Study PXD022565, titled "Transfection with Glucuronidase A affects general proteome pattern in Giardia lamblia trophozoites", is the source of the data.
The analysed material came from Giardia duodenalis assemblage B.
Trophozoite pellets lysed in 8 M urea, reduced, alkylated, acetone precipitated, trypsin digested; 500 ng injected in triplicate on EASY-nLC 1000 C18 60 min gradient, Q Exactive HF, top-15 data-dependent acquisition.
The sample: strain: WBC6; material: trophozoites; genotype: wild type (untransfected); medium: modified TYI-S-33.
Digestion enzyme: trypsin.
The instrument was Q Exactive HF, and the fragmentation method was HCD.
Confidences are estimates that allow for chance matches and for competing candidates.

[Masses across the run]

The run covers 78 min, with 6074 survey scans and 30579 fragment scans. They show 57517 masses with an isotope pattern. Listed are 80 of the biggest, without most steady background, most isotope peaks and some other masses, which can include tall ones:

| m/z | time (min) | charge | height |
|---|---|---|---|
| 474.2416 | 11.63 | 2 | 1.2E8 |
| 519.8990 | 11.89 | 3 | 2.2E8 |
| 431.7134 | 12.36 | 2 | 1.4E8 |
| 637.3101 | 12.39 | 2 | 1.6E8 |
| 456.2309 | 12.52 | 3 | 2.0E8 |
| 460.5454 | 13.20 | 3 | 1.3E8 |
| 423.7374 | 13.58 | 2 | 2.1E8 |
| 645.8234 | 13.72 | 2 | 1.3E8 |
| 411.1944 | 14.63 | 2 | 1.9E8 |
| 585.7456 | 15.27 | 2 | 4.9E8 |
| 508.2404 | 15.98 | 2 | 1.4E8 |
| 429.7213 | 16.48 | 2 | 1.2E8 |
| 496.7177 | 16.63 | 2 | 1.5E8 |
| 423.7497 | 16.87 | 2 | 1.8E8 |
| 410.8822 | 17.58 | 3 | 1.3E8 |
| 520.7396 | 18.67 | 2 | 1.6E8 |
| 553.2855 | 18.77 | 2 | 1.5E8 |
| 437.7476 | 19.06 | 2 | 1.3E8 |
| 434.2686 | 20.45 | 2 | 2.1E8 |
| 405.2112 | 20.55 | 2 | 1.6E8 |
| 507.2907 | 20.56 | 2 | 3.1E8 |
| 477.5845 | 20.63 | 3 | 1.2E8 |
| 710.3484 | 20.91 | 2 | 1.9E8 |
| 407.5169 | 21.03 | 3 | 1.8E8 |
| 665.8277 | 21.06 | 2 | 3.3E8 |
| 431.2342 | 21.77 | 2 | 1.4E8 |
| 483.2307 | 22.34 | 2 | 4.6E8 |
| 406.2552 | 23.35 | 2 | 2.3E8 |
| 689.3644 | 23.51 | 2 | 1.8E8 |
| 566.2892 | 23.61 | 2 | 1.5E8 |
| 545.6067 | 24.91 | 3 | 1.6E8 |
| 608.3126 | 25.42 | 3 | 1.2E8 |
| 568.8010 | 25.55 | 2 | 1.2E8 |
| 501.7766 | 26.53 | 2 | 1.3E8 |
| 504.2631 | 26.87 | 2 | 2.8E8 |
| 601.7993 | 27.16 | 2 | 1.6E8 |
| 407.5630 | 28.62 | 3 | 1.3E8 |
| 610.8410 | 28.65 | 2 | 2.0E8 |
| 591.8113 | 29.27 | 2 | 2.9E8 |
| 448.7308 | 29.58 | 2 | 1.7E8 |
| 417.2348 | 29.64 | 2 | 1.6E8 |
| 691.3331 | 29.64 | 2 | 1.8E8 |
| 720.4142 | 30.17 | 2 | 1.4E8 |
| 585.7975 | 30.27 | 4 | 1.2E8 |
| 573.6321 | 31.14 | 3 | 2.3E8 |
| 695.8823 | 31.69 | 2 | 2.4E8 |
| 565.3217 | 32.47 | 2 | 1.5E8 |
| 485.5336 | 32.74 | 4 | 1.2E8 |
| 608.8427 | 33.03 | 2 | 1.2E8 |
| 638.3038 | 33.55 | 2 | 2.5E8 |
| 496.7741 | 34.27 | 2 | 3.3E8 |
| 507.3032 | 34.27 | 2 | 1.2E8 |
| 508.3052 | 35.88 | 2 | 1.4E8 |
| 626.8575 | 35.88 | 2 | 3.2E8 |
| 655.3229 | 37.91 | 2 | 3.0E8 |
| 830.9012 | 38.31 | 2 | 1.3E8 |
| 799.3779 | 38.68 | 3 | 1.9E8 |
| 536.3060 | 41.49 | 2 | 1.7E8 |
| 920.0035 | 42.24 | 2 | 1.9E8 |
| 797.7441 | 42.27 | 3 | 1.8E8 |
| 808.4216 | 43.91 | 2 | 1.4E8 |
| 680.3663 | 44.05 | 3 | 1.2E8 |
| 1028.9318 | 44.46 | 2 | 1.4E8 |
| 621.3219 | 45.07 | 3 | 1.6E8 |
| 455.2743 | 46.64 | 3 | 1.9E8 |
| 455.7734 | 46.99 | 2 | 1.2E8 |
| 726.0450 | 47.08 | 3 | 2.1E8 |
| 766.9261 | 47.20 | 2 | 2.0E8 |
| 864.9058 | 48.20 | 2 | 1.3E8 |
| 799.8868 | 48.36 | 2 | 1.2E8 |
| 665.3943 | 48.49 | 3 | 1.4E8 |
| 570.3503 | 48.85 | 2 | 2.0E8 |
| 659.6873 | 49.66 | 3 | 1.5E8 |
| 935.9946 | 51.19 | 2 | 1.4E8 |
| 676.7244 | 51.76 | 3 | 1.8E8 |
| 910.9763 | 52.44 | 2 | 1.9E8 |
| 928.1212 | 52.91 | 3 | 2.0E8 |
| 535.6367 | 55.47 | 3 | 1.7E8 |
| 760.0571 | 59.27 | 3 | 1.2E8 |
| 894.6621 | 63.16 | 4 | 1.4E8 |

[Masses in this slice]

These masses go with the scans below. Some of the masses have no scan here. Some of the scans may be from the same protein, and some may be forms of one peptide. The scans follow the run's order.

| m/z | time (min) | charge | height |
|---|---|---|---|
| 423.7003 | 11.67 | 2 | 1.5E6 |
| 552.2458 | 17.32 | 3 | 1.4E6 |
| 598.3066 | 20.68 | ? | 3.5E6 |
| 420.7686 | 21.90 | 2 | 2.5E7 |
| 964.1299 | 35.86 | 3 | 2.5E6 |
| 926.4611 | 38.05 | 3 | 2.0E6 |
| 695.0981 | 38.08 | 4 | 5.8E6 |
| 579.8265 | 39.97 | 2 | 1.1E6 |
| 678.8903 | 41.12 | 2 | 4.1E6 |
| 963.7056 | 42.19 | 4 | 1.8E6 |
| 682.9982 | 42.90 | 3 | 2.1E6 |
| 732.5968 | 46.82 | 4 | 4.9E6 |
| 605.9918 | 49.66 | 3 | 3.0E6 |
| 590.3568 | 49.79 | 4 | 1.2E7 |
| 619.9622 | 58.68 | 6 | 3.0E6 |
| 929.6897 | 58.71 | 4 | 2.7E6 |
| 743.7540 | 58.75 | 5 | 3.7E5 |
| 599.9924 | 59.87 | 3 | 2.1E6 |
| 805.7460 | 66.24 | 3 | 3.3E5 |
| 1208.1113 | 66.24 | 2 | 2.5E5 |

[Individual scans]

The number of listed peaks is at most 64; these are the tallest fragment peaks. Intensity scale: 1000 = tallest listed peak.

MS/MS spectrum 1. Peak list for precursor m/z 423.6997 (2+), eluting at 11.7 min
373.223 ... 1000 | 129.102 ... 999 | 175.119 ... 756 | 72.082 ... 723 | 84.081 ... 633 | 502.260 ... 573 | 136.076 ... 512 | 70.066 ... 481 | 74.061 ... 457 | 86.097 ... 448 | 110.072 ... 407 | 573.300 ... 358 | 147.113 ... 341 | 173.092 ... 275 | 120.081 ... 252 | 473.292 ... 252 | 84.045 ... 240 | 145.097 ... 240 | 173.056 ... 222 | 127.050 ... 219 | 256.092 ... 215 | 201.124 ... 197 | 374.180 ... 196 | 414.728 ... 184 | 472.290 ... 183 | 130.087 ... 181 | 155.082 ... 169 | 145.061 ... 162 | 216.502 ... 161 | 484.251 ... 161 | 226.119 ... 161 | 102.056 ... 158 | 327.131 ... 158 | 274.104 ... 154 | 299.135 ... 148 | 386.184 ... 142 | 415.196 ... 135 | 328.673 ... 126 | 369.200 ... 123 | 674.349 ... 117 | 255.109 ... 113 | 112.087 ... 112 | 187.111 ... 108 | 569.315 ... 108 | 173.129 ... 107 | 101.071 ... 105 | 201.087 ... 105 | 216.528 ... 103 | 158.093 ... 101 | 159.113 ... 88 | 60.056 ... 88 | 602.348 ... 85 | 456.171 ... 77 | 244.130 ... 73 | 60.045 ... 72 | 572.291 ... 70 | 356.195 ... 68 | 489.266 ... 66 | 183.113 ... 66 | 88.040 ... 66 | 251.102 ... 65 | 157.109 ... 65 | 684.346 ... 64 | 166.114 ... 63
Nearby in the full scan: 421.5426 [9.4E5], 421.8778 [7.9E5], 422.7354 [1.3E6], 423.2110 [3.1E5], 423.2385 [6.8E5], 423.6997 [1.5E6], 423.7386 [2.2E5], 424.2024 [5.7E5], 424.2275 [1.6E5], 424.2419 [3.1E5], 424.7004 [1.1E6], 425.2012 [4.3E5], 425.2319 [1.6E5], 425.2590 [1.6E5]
Identified fragments: 175.119 [y1 +R], 373.223 [y3 +PT], 502.260 [y4 +E], 573.300 [y5 +A], 674.349 [y6 +T], 173.056 [b2 +GD], 274.104 [b3 +T], 157.109 [y1-H2O], 158.093 [y1-NH3], 356.195 [y3-NH3], 484.251 [y4-H2O], 328.673 [y6-H2O++], 386.184 [y7-H2O++], 256.092 [b3-H2O], 327.131 [b4-H2O], 456.171 [b5-H2O], 145.061 [a2], 70.066 [imm(P)], 74.061 [imm(T)], 84.045 [imm(E-H2O)], 88.040 [imm(D)], 102.056 [imm(E)], 112.087 [imm(R-NH3)]
Peptide call: GDTAEPTR
Estimated probability: 0.99

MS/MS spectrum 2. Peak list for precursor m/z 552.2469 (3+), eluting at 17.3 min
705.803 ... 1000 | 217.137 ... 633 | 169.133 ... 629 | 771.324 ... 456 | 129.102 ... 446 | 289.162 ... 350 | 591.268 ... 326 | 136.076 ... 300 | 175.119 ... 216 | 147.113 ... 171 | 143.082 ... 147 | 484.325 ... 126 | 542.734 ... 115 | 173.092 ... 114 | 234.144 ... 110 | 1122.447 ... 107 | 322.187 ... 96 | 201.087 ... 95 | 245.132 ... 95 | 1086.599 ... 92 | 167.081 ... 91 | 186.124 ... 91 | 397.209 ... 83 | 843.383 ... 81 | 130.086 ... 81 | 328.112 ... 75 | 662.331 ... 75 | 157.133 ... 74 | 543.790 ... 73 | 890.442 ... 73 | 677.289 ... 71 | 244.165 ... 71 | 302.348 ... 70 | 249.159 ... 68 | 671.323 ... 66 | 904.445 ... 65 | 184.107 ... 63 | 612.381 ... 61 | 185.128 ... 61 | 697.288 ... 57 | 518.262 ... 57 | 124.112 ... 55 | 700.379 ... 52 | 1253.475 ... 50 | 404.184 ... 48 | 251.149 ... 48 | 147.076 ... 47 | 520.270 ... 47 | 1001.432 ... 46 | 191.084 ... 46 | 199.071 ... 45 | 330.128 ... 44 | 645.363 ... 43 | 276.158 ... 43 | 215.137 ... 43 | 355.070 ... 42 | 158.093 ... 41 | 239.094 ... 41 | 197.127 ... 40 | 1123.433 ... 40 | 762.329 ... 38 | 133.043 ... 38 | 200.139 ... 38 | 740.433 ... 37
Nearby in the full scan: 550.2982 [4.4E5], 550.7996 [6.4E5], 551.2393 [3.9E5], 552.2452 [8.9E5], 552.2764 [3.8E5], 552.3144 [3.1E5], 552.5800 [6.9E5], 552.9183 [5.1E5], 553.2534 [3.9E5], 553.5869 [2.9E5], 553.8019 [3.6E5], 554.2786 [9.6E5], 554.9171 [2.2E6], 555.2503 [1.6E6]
Identified fragments: 175.119 [y1 +R], 289.162 [y3 +GG], 404.184 [y4 +D], 591.268 [y11++], 677.289 [y13++ +GD], 705.803 [y14++ +G], 771.324 [y15++ +M], 245.132 [b2 +IM], 158.093 [y1-NH3], 671.323 [y6-H2O], 1001.432 [y10-NH3], 697.288 [y14-NH3++], 217.137 [a2], 136.076 [imm(Y)]
Peptide call: IMGGDYGASNREDGGR
Estimated probability: 0.90

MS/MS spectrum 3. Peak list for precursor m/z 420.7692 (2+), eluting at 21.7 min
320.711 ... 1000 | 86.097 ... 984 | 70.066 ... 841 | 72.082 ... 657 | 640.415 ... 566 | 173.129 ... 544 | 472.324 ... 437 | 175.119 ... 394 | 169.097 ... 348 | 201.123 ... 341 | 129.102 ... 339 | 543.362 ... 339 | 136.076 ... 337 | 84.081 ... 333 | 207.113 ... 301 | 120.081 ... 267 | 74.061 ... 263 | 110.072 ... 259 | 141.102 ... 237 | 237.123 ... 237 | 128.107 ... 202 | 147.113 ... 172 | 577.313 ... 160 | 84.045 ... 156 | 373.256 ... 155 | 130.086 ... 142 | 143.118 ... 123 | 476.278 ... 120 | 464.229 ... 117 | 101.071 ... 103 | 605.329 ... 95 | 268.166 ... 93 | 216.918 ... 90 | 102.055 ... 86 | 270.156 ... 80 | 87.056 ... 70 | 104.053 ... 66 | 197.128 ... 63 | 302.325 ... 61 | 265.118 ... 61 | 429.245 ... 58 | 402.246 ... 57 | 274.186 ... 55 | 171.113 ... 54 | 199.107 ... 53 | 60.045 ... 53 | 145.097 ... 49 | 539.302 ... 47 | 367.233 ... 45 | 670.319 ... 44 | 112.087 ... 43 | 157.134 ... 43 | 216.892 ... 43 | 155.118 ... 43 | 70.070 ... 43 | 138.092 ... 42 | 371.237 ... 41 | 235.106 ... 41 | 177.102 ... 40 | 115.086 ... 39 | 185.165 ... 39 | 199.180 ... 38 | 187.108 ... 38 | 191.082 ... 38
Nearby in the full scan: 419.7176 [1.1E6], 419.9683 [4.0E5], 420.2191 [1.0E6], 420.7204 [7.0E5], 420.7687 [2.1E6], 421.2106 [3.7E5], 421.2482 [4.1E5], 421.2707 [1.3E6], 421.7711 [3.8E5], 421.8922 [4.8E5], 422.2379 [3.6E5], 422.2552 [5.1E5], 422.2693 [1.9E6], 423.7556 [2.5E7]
Identified fragments: 175.119 [y1 +R], 274.186 [y2 +V], 373.256 [y3 +V], 472.324 [y4 +V], 543.362 [y5 +A], 640.415 [y6 +P], 320.711 [y6++], 371.237 [y7++ +T], 201.123 [b2 +VT], 173.129 [a2], 141.102 [internal-PA-CO], 143.118 [internal-AV-CO], 169.097 [internal-PA], 171.113 [internal-AV], 199.107 [internal-TP], 268.166 [internal-PAV], 367.233 [internal-PAVV], 70.066 [imm(P)], 72.082 [imm(V)], 74.061 [imm(T)], 112.087 [imm(R-NH3)]
Peptide call: VTPAVVVR
Estimated probability: 0.99

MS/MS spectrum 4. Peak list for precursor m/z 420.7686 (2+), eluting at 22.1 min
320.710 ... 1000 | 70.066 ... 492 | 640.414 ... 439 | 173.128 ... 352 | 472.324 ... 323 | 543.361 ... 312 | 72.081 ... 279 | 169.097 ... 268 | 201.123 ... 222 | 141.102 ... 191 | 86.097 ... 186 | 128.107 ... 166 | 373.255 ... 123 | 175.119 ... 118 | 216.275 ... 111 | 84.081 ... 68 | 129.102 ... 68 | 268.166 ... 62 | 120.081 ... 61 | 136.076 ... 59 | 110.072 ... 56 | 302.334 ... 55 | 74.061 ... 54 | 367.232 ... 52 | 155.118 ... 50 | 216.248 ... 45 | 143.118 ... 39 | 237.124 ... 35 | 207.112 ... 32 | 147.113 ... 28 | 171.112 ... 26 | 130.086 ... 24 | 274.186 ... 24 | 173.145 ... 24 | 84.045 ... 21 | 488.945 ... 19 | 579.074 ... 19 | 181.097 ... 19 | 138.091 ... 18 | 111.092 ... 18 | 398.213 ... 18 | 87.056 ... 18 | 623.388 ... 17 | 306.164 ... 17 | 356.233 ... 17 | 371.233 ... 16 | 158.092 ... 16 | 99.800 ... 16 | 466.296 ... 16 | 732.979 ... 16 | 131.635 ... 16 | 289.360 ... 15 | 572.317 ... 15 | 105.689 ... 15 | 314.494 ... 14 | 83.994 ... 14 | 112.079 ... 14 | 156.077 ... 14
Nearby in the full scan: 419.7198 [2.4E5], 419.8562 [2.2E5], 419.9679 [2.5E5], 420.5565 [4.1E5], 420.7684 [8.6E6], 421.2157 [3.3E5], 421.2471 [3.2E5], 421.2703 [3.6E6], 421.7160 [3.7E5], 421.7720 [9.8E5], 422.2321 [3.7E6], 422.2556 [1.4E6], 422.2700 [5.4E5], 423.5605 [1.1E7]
The same precursor as scan 3 and at about the same time. Shared peaks include scan 3's y1, y2, y3, y4, y5, y6, y6++ and y7++.
Identified fragments: 175.119 [y1 +R], 274.186 [y2 +V], 373.255 [y3 +V], 472.324 [y4 +V], 543.361 [y5 +A], 640.414 [y6 +P], 320.710 [y6++], 371.233 [y7++ +T], 201.123 [b2 +VT], 158.092 [y1-NH3], 356.233 [y3-NH3], 623.388 [y6-NH3], 173.128 [a2], 141.102 [internal-PA-CO], 143.118 [internal-AV-CO], 169.097 [internal-PA], 171.112 [internal-AV], 268.166 [internal-PAV], 367.232 [internal-PAVV], 70.066 [imm(P)], 72.081 [imm(V)], 74.061 [imm(T)]
Peptide call: VTPAVVVR
Estimated probability: 0.99

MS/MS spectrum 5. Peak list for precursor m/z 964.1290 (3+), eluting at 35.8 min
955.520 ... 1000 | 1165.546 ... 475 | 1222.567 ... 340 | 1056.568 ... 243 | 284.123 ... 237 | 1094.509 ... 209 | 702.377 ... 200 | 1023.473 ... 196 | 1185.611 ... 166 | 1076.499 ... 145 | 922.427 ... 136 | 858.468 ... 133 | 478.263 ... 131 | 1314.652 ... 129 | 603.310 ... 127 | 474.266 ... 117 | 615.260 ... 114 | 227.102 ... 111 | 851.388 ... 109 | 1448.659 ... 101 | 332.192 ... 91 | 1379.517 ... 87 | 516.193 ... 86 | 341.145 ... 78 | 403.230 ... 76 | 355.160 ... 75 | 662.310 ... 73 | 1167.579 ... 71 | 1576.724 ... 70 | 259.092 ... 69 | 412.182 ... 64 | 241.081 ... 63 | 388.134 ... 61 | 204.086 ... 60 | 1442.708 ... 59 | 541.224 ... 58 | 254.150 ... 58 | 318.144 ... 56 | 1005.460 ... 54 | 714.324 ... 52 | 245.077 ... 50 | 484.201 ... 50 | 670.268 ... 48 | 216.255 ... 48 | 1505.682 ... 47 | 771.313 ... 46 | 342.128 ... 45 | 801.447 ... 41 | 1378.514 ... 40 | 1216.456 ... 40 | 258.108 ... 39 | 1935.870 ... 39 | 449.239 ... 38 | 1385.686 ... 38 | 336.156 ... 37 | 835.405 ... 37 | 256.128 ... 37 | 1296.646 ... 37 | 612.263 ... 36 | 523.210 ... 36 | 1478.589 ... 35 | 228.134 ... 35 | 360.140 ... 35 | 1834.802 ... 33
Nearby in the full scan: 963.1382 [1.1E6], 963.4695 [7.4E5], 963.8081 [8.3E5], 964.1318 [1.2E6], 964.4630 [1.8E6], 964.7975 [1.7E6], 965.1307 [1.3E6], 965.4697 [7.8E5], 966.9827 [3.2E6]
Identified fragments: 332.192 [y4], 403.230 [y5 +A], 474.266 [y6 +A], 603.310 [y7 +E], 702.377 [y8 +V], 801.447 [y9 +V], 858.468 [y10 +G], 955.520 [y11 +P], 478.263 [y11++], 1056.568 [y12 +T], 1185.611 [y13 +E], 1314.652 [y14 +E], 1385.686 [y15 +A], 1442.708 [y16 +G], 259.092 [b2 +[Acetyl]-TD], 388.134 [b3 +E], 516.193 [b4 +Q], 615.260 [b5 +V], 714.324 [b6 +V], 851.388 [b7 +H], 922.427 [b8 +A], 1023.473 [b9 +T], 1094.509 [b10 +A], 1165.546 [b11 +A], 1222.567 [b12 +G], 1448.659 [b14 +PE], 1505.682 [b15 +G], 1576.724 [b16 +A], 1834.802 [b18 +EE], 1935.870 [b19 +T], 1296.646 [y14-H2O], 241.081 [b2-H2O], 1005.460 [b9-H2O], 1076.499 [b10-H2O], 360.140 [a3], 227.102 [internal-PE], 228.134 [internal-QV], 245.077 [internal-DE], 254.150 [internal-PGV], 256.128 [internal-TPG], 258.108 [internal-EQ], 284.123 [internal-GPE], 341.145 [internal-GPEG], 355.160 [internal-AGPE], 484.201 [internal-PEGAE]
Peptide call: [Acetyl]-TDEQVVHATAAGPEGAEETPGVVEAAGGAK
Estimated probability: 0.99

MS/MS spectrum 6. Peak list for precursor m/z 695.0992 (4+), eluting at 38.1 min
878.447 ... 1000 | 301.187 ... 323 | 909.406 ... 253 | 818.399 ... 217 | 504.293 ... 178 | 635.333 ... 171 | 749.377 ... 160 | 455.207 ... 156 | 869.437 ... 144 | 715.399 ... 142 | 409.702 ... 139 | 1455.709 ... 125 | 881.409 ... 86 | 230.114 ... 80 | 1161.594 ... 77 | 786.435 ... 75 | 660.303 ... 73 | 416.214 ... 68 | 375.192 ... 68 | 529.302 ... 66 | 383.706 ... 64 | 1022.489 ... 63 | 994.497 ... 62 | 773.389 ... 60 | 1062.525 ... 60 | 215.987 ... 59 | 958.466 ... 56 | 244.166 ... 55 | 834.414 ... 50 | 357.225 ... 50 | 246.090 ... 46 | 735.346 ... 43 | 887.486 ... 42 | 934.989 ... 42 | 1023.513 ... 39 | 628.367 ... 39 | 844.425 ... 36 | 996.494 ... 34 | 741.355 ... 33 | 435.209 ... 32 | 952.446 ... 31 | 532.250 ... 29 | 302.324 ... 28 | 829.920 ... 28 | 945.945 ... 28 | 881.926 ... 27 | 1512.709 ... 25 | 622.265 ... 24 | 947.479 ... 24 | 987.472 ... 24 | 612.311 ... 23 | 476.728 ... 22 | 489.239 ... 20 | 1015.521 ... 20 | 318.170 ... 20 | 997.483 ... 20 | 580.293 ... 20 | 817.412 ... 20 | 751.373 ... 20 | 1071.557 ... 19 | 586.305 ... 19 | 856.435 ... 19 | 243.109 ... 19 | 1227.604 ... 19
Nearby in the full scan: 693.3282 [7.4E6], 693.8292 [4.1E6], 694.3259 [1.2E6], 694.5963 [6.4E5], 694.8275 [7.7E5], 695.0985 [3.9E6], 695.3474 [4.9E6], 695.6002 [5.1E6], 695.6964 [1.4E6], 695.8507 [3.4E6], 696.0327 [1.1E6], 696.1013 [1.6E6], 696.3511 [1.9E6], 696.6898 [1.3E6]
Identified fragments: 244.166 [y2 +PK], 301.187 [y3 +G], 416.214 [y4 +D], 529.302 [y5 +I], 628.367 [y6 +V], 715.399 [y7 +S], 786.435 [y8 +A], 887.486 [y9 +T], 829.920 [y16++], 878.447 [y17++ +P], 934.989 [y18++ +L], 357.225 [b3 +RSI], 504.293 [b4 +F], 635.333 [b5 +M], 318.170 [b5++], 749.377 [b6 +N], 375.192 [b6++], 909.406 [b7 +C[Carbamidomethyl]], 455.207 [b7++], 1022.489 [b8 +L], 881.926 [b15++], 945.945 [b16++ +Q], 869.437 [y17-H2O++], 987.472 [b17-H2O++], 881.409 [a7], 994.497 [a8], 230.114 [internal-QT], 246.090 [internal-MN], 612.311 [internal-PATRGE]
Peptide call: RSIFMNC[Carbamidomethyl]LPATRGEEQTASVIDGPK
Estimated probability: 0.99
Probably mixed in: QNIVSKDEVLNALQDQNR (3+), giving 243.109 [b2], 532.250 [y4], 660.303 [y5], 773.389 [y6], 844.425 [y7], 958.466 [y8], 1071.557 [y9]

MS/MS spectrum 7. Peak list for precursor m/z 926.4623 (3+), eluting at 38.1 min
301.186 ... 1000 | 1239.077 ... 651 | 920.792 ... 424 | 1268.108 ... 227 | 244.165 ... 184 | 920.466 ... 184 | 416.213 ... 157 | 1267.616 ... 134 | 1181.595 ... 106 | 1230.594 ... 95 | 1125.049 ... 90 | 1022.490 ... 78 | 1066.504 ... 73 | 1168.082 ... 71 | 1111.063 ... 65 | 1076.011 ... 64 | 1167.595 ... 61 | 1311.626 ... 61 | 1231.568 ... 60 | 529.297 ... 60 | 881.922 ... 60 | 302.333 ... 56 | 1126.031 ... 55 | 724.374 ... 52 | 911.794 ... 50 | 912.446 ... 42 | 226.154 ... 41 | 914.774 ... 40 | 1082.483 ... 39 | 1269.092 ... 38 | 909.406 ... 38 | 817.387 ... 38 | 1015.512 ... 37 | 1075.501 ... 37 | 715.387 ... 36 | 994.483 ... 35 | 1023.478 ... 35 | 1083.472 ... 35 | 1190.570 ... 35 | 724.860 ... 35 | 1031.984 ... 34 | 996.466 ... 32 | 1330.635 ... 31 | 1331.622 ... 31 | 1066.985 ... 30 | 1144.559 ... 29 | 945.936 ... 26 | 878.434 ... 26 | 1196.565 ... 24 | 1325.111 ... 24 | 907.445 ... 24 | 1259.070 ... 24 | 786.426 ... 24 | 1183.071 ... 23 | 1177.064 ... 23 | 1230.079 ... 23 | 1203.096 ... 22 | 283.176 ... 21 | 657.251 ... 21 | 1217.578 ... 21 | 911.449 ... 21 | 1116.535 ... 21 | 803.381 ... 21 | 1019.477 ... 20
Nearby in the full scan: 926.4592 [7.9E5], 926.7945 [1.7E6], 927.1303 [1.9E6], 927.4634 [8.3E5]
The same neutral mass as scan 6, at another charge and at about the same time. The peaks in common include scan 6's b16++, y2, y3, y4, y5, y7, y8 and y17++.
Identified fragments: 244.165 [y2 +PK], 301.186 [y3 +G], 416.213 [y4 +D], 529.297 [y5 +I], 715.387 [y7 +SV], 786.426 [y8 +A], 1144.559 [y11 +EQT], 1330.635 [y13 +GE], 878.434 [y17++], 909.406 [b7], 1022.490 [b8 +L], 1190.570 [b10 +PA], 724.374 [b12++ +TR], 817.387 [b14++ +GE], 881.922 [b15++ +E], 945.936 [b16++ +Q], 996.466 [b17++ +T], 1031.984 [b18++ +A], 1075.501 [b19++ +S], 1125.049 [b20++ +V], 1181.595 [b21++ +I], 1239.077 [b22++ +D], 1267.616 [b23++ +G], 226.154 [y2-H2O], 283.176 [y3-H2O], 1023.478 [b18-NH3++], 1066.504 [b19-H2O++], 1066.985 [b19-NH3++], 1116.535 [b20-NH3++], 1230.079 [b22-H2O++], 1230.594 [b22-NH3++], 1259.070 [b23-NH3++], 920.466 [p-H2O+++], 920.792 [p-NH3+++], 1076.011 [b19++ iso1], 1268.108 [b23++ iso1]
Peptide call: RSIFMNC[Carbamidomethyl]LPATRGEEQTASVIDGPK
Estimated probability: 0.99

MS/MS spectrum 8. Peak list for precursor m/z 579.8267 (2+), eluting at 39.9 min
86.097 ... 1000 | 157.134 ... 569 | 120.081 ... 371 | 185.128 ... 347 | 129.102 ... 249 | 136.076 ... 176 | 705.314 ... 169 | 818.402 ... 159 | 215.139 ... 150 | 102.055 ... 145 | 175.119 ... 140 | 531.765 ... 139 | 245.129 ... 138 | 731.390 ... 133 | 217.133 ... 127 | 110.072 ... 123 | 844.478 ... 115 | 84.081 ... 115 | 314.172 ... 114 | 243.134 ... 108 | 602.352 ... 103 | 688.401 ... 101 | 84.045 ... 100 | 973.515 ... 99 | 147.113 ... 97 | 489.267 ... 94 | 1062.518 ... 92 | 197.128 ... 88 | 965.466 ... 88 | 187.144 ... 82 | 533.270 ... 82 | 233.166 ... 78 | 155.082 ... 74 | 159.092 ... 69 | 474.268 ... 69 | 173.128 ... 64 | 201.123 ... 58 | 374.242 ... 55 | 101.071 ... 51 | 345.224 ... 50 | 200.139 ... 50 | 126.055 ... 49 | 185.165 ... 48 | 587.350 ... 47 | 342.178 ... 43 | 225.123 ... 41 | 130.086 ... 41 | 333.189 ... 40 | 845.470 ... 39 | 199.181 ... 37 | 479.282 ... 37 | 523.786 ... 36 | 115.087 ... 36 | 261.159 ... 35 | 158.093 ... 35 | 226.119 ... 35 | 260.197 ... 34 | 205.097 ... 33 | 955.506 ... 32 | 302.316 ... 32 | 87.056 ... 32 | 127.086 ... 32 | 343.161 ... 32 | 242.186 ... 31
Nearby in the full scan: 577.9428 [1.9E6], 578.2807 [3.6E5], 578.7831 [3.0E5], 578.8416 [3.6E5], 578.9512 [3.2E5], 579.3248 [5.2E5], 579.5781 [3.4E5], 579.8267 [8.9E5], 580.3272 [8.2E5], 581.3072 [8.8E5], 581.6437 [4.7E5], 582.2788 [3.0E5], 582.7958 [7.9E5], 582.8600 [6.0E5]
Identified fragments: 147.113 [y1 +K], 260.197 [y2 +L], 374.242 [y3 +N], 489.267 [y4 +D], 602.352 [y5 +I], 731.390 [y6 +E], 844.478 [y7 +L], 973.515 [y8 +E], 185.128 [b2 +AL], 314.172 [b3 +E], 129.102 [y1-H2O], 130.086 [y1-NH3], 242.186 [y2-H2O], 955.506 [y8-H2O], 157.134 [a2], 343.161 [internal-IDN], 84.045 [imm(E-H2O)], 84.081 [imm(K-NH3)], 86.097 [imm(L/I)], 87.056 [imm(N)], 102.055 [imm(E)]
Peptide call: ALELEIDNLK via the M+1 peak
Estimated probability: 0.99
Protein: IFT complex B / Chromosome segregation protein SMC (QR46_1337, A0A132NYA5)

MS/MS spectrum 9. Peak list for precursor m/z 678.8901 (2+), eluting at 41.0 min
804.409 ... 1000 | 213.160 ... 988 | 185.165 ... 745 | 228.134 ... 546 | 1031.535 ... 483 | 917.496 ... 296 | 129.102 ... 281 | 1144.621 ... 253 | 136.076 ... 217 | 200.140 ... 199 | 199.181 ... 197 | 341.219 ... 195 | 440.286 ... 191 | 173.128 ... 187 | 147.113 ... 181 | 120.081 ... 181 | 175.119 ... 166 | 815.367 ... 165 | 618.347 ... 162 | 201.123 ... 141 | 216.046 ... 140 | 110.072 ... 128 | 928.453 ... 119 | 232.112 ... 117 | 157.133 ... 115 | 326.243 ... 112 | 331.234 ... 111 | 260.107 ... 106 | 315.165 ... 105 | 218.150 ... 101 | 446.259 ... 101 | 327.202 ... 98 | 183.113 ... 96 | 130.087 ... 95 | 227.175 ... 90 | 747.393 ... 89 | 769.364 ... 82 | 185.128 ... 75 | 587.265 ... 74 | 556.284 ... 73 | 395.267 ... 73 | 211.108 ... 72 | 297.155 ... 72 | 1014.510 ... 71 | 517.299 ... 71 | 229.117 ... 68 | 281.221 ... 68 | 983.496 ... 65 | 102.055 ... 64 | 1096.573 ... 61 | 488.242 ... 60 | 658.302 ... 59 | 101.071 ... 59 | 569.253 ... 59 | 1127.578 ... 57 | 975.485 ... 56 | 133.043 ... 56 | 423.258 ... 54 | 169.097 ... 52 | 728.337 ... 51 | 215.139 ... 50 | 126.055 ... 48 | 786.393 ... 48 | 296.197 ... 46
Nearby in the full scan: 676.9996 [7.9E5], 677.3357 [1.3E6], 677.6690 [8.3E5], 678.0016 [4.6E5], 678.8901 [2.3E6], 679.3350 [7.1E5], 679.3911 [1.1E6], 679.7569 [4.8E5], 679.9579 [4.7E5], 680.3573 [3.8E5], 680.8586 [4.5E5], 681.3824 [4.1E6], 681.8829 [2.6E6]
Identified fragments: 147.113 [y1 +K], 218.150 [y2 +A], 331.234 [y3 +L], 446.259 [y4 +D], 517.299 [y5 +A], 618.347 [y6 +T], 747.393 [y7 +E], 804.409 [y8 +G], 917.496 [y9 +I], 1031.535 [y10 +N], 1144.621 [y11 +I], 213.160 [b2 +VL], 326.243 [b3 +I], 440.286 [b4 +N], 129.102 [y1-H2O], 130.087 [y1-NH3], 200.140 [y2-H2O], 201.123 [y2-NH3], 786.393 [y8-H2O], 1014.510 [y10-NH3], 423.258 [b4-NH3], 185.165 [a2], 157.133 [internal-LA-CO], 185.128 [internal-LA], 199.181 [internal-LI-CO], 227.175 [internal-LI], 228.134 [internal-IN], 229.117 [internal-DL], 341.219 [internal-LIN], 102.055 [imm(E)]
Peptide call: VLINIGETADLAK
Estimated probability: 0.99

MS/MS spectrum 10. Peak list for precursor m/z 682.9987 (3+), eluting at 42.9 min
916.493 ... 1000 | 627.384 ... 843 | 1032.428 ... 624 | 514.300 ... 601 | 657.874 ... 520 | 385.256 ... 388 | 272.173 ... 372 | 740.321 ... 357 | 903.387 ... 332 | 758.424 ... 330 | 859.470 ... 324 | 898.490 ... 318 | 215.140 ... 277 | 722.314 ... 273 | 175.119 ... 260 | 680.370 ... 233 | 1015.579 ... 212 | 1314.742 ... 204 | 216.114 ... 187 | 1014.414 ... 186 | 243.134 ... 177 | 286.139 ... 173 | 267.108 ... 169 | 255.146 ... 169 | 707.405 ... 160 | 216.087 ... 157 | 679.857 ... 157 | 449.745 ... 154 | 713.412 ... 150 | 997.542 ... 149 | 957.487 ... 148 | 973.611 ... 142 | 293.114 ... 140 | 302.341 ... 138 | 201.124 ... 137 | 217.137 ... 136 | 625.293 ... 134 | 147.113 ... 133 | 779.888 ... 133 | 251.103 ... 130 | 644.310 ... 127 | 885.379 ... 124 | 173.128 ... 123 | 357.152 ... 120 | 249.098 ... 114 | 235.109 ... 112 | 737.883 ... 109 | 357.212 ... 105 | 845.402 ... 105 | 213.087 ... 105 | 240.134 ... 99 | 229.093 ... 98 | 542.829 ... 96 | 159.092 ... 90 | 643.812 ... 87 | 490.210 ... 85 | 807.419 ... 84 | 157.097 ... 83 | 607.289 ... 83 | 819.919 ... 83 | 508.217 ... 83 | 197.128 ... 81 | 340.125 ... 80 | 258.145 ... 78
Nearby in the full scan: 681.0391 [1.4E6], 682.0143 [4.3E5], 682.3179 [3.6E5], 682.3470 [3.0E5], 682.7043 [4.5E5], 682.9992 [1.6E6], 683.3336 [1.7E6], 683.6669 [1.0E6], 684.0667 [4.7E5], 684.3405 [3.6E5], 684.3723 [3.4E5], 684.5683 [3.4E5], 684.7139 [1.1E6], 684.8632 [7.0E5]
Identified fragments: 175.119 [y1 +R], 272.173 [y2 +P], 385.256 [y3 +L], 514.300 [y4 +E], 627.384 [y5 +I], 758.424 [y6 +M], 859.470 [y7 +T], 916.493 [y8 +G], 267.108 [b2 +EH], 625.293 [b6], 740.321 [b7 +D], 903.387 [b8 +Y], 1032.428 [b9 +E], 255.146 [y2-NH3], 898.490 [y8-H2O], 449.745 [y8-H2O++], 997.542 [y9-H2O], 249.098 [b2-H2O], 508.217 [b5-H2O], 607.289 [b6-H2O], 722.314 [b7-H2O], 885.379 [b8-H2O], 1014.414 [b9-H2O], 157.097 [internal-VG], 173.128 [internal-TV-CO], 201.124 [internal-TV], 215.140 [internal-IE-CO], 240.134 [internal-VGT-H2O], 243.134 [internal-IE], 258.145 [internal-VGT], 286.139 [internal-EVG], 293.114 [internal-YE]
Peptide call: EHGTTVDYEVGTMIELPR
Estimated probability: 0.99

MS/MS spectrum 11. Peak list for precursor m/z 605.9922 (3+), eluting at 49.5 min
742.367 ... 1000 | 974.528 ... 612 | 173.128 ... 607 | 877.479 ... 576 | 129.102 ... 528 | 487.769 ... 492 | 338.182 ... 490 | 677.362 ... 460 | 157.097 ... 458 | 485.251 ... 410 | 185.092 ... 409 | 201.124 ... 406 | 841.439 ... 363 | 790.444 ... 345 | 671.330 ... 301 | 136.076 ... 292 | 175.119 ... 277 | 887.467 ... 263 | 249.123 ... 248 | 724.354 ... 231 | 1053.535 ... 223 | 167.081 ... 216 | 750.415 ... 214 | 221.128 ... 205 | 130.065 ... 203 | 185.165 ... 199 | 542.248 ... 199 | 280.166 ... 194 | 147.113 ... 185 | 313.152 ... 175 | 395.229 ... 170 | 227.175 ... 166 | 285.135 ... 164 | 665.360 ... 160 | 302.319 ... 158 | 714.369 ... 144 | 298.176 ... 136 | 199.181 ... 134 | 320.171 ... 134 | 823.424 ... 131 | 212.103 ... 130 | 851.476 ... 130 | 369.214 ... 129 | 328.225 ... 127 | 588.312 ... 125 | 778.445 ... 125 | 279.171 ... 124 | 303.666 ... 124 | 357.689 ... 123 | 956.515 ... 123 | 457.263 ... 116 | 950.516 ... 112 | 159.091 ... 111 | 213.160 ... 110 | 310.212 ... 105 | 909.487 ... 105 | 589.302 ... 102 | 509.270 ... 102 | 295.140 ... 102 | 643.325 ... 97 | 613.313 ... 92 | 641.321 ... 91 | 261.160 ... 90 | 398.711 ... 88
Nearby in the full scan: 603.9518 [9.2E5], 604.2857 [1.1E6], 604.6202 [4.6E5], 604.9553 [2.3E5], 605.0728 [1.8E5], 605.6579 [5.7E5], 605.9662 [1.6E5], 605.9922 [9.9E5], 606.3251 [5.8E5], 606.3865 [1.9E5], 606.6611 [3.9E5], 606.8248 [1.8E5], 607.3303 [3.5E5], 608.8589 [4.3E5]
Identified fragments: 147.113 [y1 +K], 395.229 [y3 +TF], 509.270 [y4 +N], 303.666 [y5++ +P], 677.362 [y6 +A], 790.444 [y7 +L], 877.479 [y8 +S], 974.528 [y9 +P], 487.769 [y9++], 201.124 [b2 +SI], 338.182 [b3 +H], 485.251 [b4 +F], 671.330 [b5 +W], 742.367 [b6 +A], 841.439 [b7 +V], 129.102 [y1-H2O], 588.312 [y5-H2O], 589.302 [y5-NH3], 956.515 [y9-H2O], 320.171 [b3-H2O], 724.354 [b6-H2O], 823.424 [b7-H2O], 173.128 [a2], 714.369 [a6], 157.097 [internal-PS-CO], 167.081 [internal-PS-H2O], 185.092 [internal-PS], 212.103 [internal-PN], 221.128 [internal-TF-CO], 249.123 [internal-TF], 280.166 [internal-PSL-H2O], 285.135 [internal-HF], 295.140 [internal-PNT-H2O], 298.176 [internal-PSL], 313.152 [internal-PNT], 369.214 [internal-PSLA], 542.248 [internal-HFWA], 159.091 [imm(W)]
Peptide call: SIHFWAVPSLAPNTFK via the M+1 peak
Estimated probability: 0.99

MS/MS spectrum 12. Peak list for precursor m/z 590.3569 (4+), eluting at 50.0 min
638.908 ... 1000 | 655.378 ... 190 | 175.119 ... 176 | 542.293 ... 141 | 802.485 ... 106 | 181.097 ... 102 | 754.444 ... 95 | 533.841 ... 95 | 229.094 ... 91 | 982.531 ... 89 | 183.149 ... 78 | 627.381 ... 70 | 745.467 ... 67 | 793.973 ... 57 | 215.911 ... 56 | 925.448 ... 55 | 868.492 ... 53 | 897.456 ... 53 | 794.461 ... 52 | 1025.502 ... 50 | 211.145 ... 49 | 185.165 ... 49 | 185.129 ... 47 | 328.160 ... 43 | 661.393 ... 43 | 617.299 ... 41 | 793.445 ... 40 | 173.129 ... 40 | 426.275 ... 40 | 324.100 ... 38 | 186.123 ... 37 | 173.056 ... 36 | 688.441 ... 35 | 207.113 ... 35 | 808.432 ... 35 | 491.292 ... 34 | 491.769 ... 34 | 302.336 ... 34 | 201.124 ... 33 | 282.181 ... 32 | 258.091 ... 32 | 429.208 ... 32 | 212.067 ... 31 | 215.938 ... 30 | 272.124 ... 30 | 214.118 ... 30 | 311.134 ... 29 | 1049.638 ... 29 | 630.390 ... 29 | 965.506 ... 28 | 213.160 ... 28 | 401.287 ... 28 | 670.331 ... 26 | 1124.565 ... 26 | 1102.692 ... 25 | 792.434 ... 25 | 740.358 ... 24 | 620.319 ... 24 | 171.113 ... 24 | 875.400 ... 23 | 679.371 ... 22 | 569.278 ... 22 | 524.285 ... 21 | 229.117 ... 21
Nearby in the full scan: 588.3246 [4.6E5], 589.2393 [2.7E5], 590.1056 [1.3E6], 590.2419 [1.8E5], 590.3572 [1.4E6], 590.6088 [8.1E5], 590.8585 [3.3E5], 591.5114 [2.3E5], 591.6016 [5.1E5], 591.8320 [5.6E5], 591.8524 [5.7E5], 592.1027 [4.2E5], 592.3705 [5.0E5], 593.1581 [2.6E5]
Identified fragments: no ion series assigned
Peptide call: none found

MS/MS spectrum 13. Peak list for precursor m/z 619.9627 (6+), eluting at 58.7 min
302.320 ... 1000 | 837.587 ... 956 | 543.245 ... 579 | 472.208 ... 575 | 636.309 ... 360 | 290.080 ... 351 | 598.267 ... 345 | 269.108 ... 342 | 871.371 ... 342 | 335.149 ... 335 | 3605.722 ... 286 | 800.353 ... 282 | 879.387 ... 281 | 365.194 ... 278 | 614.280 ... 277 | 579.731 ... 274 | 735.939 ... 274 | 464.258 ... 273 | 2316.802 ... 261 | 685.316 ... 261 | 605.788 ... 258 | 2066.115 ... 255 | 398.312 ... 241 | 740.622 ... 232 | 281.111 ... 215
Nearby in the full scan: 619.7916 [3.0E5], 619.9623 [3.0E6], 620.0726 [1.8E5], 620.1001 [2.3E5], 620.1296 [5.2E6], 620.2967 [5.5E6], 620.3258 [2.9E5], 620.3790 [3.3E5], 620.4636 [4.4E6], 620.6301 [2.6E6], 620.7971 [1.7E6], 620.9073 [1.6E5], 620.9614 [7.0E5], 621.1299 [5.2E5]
Identified fragments: 335.149 [y2 +C[Carbamidomethyl]R], 472.208 [y3 +H], 543.245 [y4 +A], 614.280 [y5 +A], 685.316 [y6 +A], 800.353 [y7 +D], 871.371 [y8 +A], 605.788 [y11++ +PEI], 365.194 [b3 +INH], 464.258 [b4 +V], 636.309 [b6 +GD], 269.108 [internal-MH]
Peptide call: INHVGDWGTQFGMLITHLTDMHPEIADAAAHC[Carbamidomethyl]R
Estimated probability: 0.90

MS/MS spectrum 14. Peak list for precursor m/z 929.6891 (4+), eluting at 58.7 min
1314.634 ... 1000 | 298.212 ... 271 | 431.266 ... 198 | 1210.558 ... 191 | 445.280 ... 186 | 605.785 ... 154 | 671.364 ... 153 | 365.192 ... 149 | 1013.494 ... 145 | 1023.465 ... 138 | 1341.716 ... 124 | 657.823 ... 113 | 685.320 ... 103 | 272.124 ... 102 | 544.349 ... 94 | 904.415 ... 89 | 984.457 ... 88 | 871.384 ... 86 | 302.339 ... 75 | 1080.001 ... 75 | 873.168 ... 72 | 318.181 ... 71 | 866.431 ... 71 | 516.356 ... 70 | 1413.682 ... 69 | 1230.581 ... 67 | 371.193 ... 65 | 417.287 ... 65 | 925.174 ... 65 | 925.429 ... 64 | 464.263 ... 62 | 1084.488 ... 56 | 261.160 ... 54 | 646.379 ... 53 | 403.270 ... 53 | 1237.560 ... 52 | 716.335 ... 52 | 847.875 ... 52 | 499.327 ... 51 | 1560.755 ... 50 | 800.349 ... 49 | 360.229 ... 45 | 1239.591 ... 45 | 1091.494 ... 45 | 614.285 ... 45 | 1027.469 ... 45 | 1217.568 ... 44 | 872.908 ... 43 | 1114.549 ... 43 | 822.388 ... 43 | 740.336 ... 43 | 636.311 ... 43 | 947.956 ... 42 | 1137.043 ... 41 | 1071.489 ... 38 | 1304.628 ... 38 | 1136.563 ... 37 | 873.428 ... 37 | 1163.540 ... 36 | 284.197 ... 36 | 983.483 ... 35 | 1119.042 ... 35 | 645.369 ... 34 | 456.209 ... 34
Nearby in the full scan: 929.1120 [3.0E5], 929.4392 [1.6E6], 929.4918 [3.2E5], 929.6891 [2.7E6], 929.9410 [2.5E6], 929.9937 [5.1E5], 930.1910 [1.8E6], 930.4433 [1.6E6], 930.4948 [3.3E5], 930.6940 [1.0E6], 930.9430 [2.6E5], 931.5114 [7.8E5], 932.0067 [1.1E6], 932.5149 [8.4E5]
Identified fragments: 272.124 [y4++], 614.285 [y5 +A], 685.320 [y6 +A], 800.349 [y7 +D], 871.384 [y8 +A], 984.457 [y9 +I], 1210.558 [y11 +PE], 605.785 [y11++], 847.875 [y15++], 904.415 [y16++ +L], 1023.465 [y18++ +TH], 1080.001 [y19++ +I], 1136.563 [y20++ +L], 1230.581 [y22++ +GM], 1084.488 [y29+++], 365.192 [b3 +INH], 464.263 [b4 +V], 636.311 [b6 +GD], 822.388 [b7 +W], 1119.042 [b20++], 1071.489 [y19-NH3++], 1091.494 [b10-NH3], 1237.560 [b11-H2O], 1413.682 [b25-H2O++], 925.174 [p-NH3++++], 371.193 [internal-IADA], 925.429 [p-NH3++++ iso1]
Peptide call: INHVGDWGTQFGMLITHLTDMHPEIADAAAHC[Carbamidomethyl]R via the M+1 peak
Estimated probability: 0.98

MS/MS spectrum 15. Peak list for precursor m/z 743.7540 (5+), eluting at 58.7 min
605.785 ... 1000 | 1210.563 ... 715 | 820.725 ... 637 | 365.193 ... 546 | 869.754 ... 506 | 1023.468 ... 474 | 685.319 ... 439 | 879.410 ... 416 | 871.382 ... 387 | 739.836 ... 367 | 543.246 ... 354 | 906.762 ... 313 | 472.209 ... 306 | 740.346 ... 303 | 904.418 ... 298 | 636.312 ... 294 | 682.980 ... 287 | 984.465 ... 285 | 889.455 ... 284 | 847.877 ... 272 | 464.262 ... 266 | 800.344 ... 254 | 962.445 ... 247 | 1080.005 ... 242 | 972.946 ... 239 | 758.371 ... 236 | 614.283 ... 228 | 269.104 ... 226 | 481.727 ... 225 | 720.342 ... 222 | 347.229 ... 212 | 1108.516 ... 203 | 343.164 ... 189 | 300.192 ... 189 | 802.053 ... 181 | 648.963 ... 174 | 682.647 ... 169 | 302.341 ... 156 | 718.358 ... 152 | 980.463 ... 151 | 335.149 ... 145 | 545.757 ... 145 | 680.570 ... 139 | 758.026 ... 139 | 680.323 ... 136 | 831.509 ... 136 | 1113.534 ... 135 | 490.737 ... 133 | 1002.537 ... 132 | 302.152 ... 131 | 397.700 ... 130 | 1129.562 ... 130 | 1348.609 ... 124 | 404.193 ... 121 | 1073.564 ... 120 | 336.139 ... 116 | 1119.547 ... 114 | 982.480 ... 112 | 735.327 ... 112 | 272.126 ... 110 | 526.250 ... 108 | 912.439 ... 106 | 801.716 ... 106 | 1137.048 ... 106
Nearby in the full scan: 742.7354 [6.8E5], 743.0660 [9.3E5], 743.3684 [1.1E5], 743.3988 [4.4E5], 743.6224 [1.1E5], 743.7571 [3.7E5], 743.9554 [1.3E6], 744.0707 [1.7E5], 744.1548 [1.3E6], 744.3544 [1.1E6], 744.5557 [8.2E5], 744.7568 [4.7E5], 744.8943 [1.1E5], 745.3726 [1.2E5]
The same neutral mass as scan 13, at another charge and at about the same time. The peaks in common include scan 13's y2, y3, y4, y5, y6, y7, y8 and y11++.
Identified fragments: 335.149 [y2 +C[Carbamidomethyl]R], 472.209 [y3 +H], 543.246 [y4 +A], 272.126 [y4++], 614.283 [y5 +A], 685.319 [y6 +A], 343.164 [y6++], 800.344 [y7 +D], 871.382 [y8 +A], 984.465 [y9 +I], 1210.563 [y11 +PE], 605.785 [y11++], 404.193 [y11+++], 739.836 [y13++ +MH], 847.877 [y15++ +TD], 904.418 [y16++ +L], 972.946 [y17++ +H], 648.963 [y17+++], 1023.468 [y18++ +T], 682.647 [y18+++], 1080.005 [y19++ +I], 720.342 [y19+++], 801.716 [y21+++ +ML], 820.725 [y22+++ +G], 869.754 [y23+++ +F], 912.439 [y24+++ +Q], 365.193 [b3 +INH], 464.262 [b4 +V], 636.312 [b6 +GD], 879.410 [b8 +WG], 980.463 [b9 +T], 490.737 [b9++], 1108.516 [b10 +Q], 962.445 [b9-H2O], 481.727 [b9-H2O++], 545.757 [b10-H2O++], 740.346 [p-NH3^5], 302.152 [internal-GML], 336.139 [internal-FGM], 526.250 [internal-PEIAD], 682.980 [y18+++ iso1], 802.053 [y21+++ iso1]
Peptide call: INHVGDWGTQFGMLITHLTDMHPEIADAAAHC[Carbamidomethyl]R
Estimated probability: 0.99

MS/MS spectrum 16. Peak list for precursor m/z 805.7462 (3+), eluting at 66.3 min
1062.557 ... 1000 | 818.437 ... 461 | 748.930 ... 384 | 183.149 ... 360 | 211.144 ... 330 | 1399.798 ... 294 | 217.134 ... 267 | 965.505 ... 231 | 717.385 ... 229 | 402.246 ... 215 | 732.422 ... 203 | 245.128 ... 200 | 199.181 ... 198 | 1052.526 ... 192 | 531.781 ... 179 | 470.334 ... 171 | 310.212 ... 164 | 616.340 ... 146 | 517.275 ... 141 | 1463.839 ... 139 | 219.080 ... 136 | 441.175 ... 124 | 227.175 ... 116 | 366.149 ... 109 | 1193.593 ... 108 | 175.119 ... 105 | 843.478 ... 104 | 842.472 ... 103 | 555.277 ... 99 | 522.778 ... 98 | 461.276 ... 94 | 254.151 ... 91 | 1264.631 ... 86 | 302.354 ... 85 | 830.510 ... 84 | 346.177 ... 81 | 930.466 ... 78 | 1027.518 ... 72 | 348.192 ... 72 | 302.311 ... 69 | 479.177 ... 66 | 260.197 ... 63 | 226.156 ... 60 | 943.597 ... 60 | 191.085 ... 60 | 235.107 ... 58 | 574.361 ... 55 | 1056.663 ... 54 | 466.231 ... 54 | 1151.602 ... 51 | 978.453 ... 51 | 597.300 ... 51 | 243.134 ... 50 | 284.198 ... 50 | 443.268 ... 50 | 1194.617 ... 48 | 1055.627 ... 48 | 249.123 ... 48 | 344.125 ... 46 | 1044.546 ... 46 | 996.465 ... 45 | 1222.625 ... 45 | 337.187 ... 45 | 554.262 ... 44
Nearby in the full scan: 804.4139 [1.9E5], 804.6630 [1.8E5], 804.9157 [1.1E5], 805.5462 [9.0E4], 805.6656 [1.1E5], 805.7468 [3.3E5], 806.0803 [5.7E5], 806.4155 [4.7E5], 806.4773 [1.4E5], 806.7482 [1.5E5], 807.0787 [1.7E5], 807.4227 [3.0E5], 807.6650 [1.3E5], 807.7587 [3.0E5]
Identified fragments: 175.119 [y1 +R], 402.246 [y3 +NL], 517.275 [y4 +D], 616.340 [y5 +V], 717.385 [y6 +T], 818.437 [y7 +T], 965.505 [y8 +F], 1062.557 [y9 +P], 531.781 [y9++], 1193.593 [y10 +M], 597.300 [y10++], 1264.631 [y11 +A], 227.175 [b2 +IL], 461.276 [b4 +SF], 574.361 [b5 +L], 1052.526 [b9], 1151.602 [b10 +V], 1222.625 [b11 +A], 1044.546 [y9-H2O], 522.778 [y9-H2O++], 443.268 [b4-H2O], 199.181 [a2], 217.134 [internal-PF-CO], 235.107 [internal-SF], 245.128 [internal-PF], 249.123 [internal-FT], 346.177 [internal-PFT], 348.192 [internal-LSF], 479.177 [internal-FDTD]
Peptide call: ILSFLFDTDVAMPFTTVDNLR
Estimated probability: 0.99

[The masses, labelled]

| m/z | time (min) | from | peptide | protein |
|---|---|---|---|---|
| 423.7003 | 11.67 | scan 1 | GDTAEPTR | - |
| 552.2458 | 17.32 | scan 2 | IMGGDYGASNREDGGR | - |
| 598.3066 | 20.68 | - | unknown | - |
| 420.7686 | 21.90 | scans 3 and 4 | VTPAVVVR | - |
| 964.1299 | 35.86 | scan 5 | [Acetyl]-TDEQVVHATAAGPEGAEETPGVVEAAGGAK | - |
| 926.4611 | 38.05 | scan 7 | RSIFMNC[Carbamidomethyl]LPATRGEEQTASVIDGPK | - |
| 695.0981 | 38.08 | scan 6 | RSIFMNC[Carbamidomethyl]LPATRGEEQTASVIDGPK | - |
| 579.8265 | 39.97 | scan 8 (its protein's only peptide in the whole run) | ALELEIDNLK via the M+1 peak | IFT complex B / Chromosome segregation protein SMC (A0A132NYA5) (rests on one peptide) |
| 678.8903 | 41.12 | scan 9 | VLINIGETADLAK | - |
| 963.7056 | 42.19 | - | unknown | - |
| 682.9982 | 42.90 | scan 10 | EHGTTVDYEVGTMIELPR | - |
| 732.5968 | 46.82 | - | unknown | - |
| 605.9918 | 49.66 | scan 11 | SIHFWAVPSLAPNTFK via the M+1 peak | - |
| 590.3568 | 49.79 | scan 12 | unknown | - |
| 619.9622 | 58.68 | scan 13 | INHVGDWGTQFGMLITHLTDMHPEIADAAAHC[Carbamidomethyl]R | - |
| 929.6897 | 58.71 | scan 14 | INHVGDWGTQFGMLITHLTDMHPEIADAAAHC[Carbamidomethyl]R via the M+1 peak | - |
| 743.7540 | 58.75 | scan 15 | INHVGDWGTQFGMLITHLTDMHPEIADAAAHC[Carbamidomethyl]R | - |
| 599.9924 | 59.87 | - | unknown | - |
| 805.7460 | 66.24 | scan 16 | ILSFLFDTDVAMPFTTVDNLR | - |
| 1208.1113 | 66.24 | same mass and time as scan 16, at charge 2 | ILSFLFDTDVAMPFTTVDNLR | - |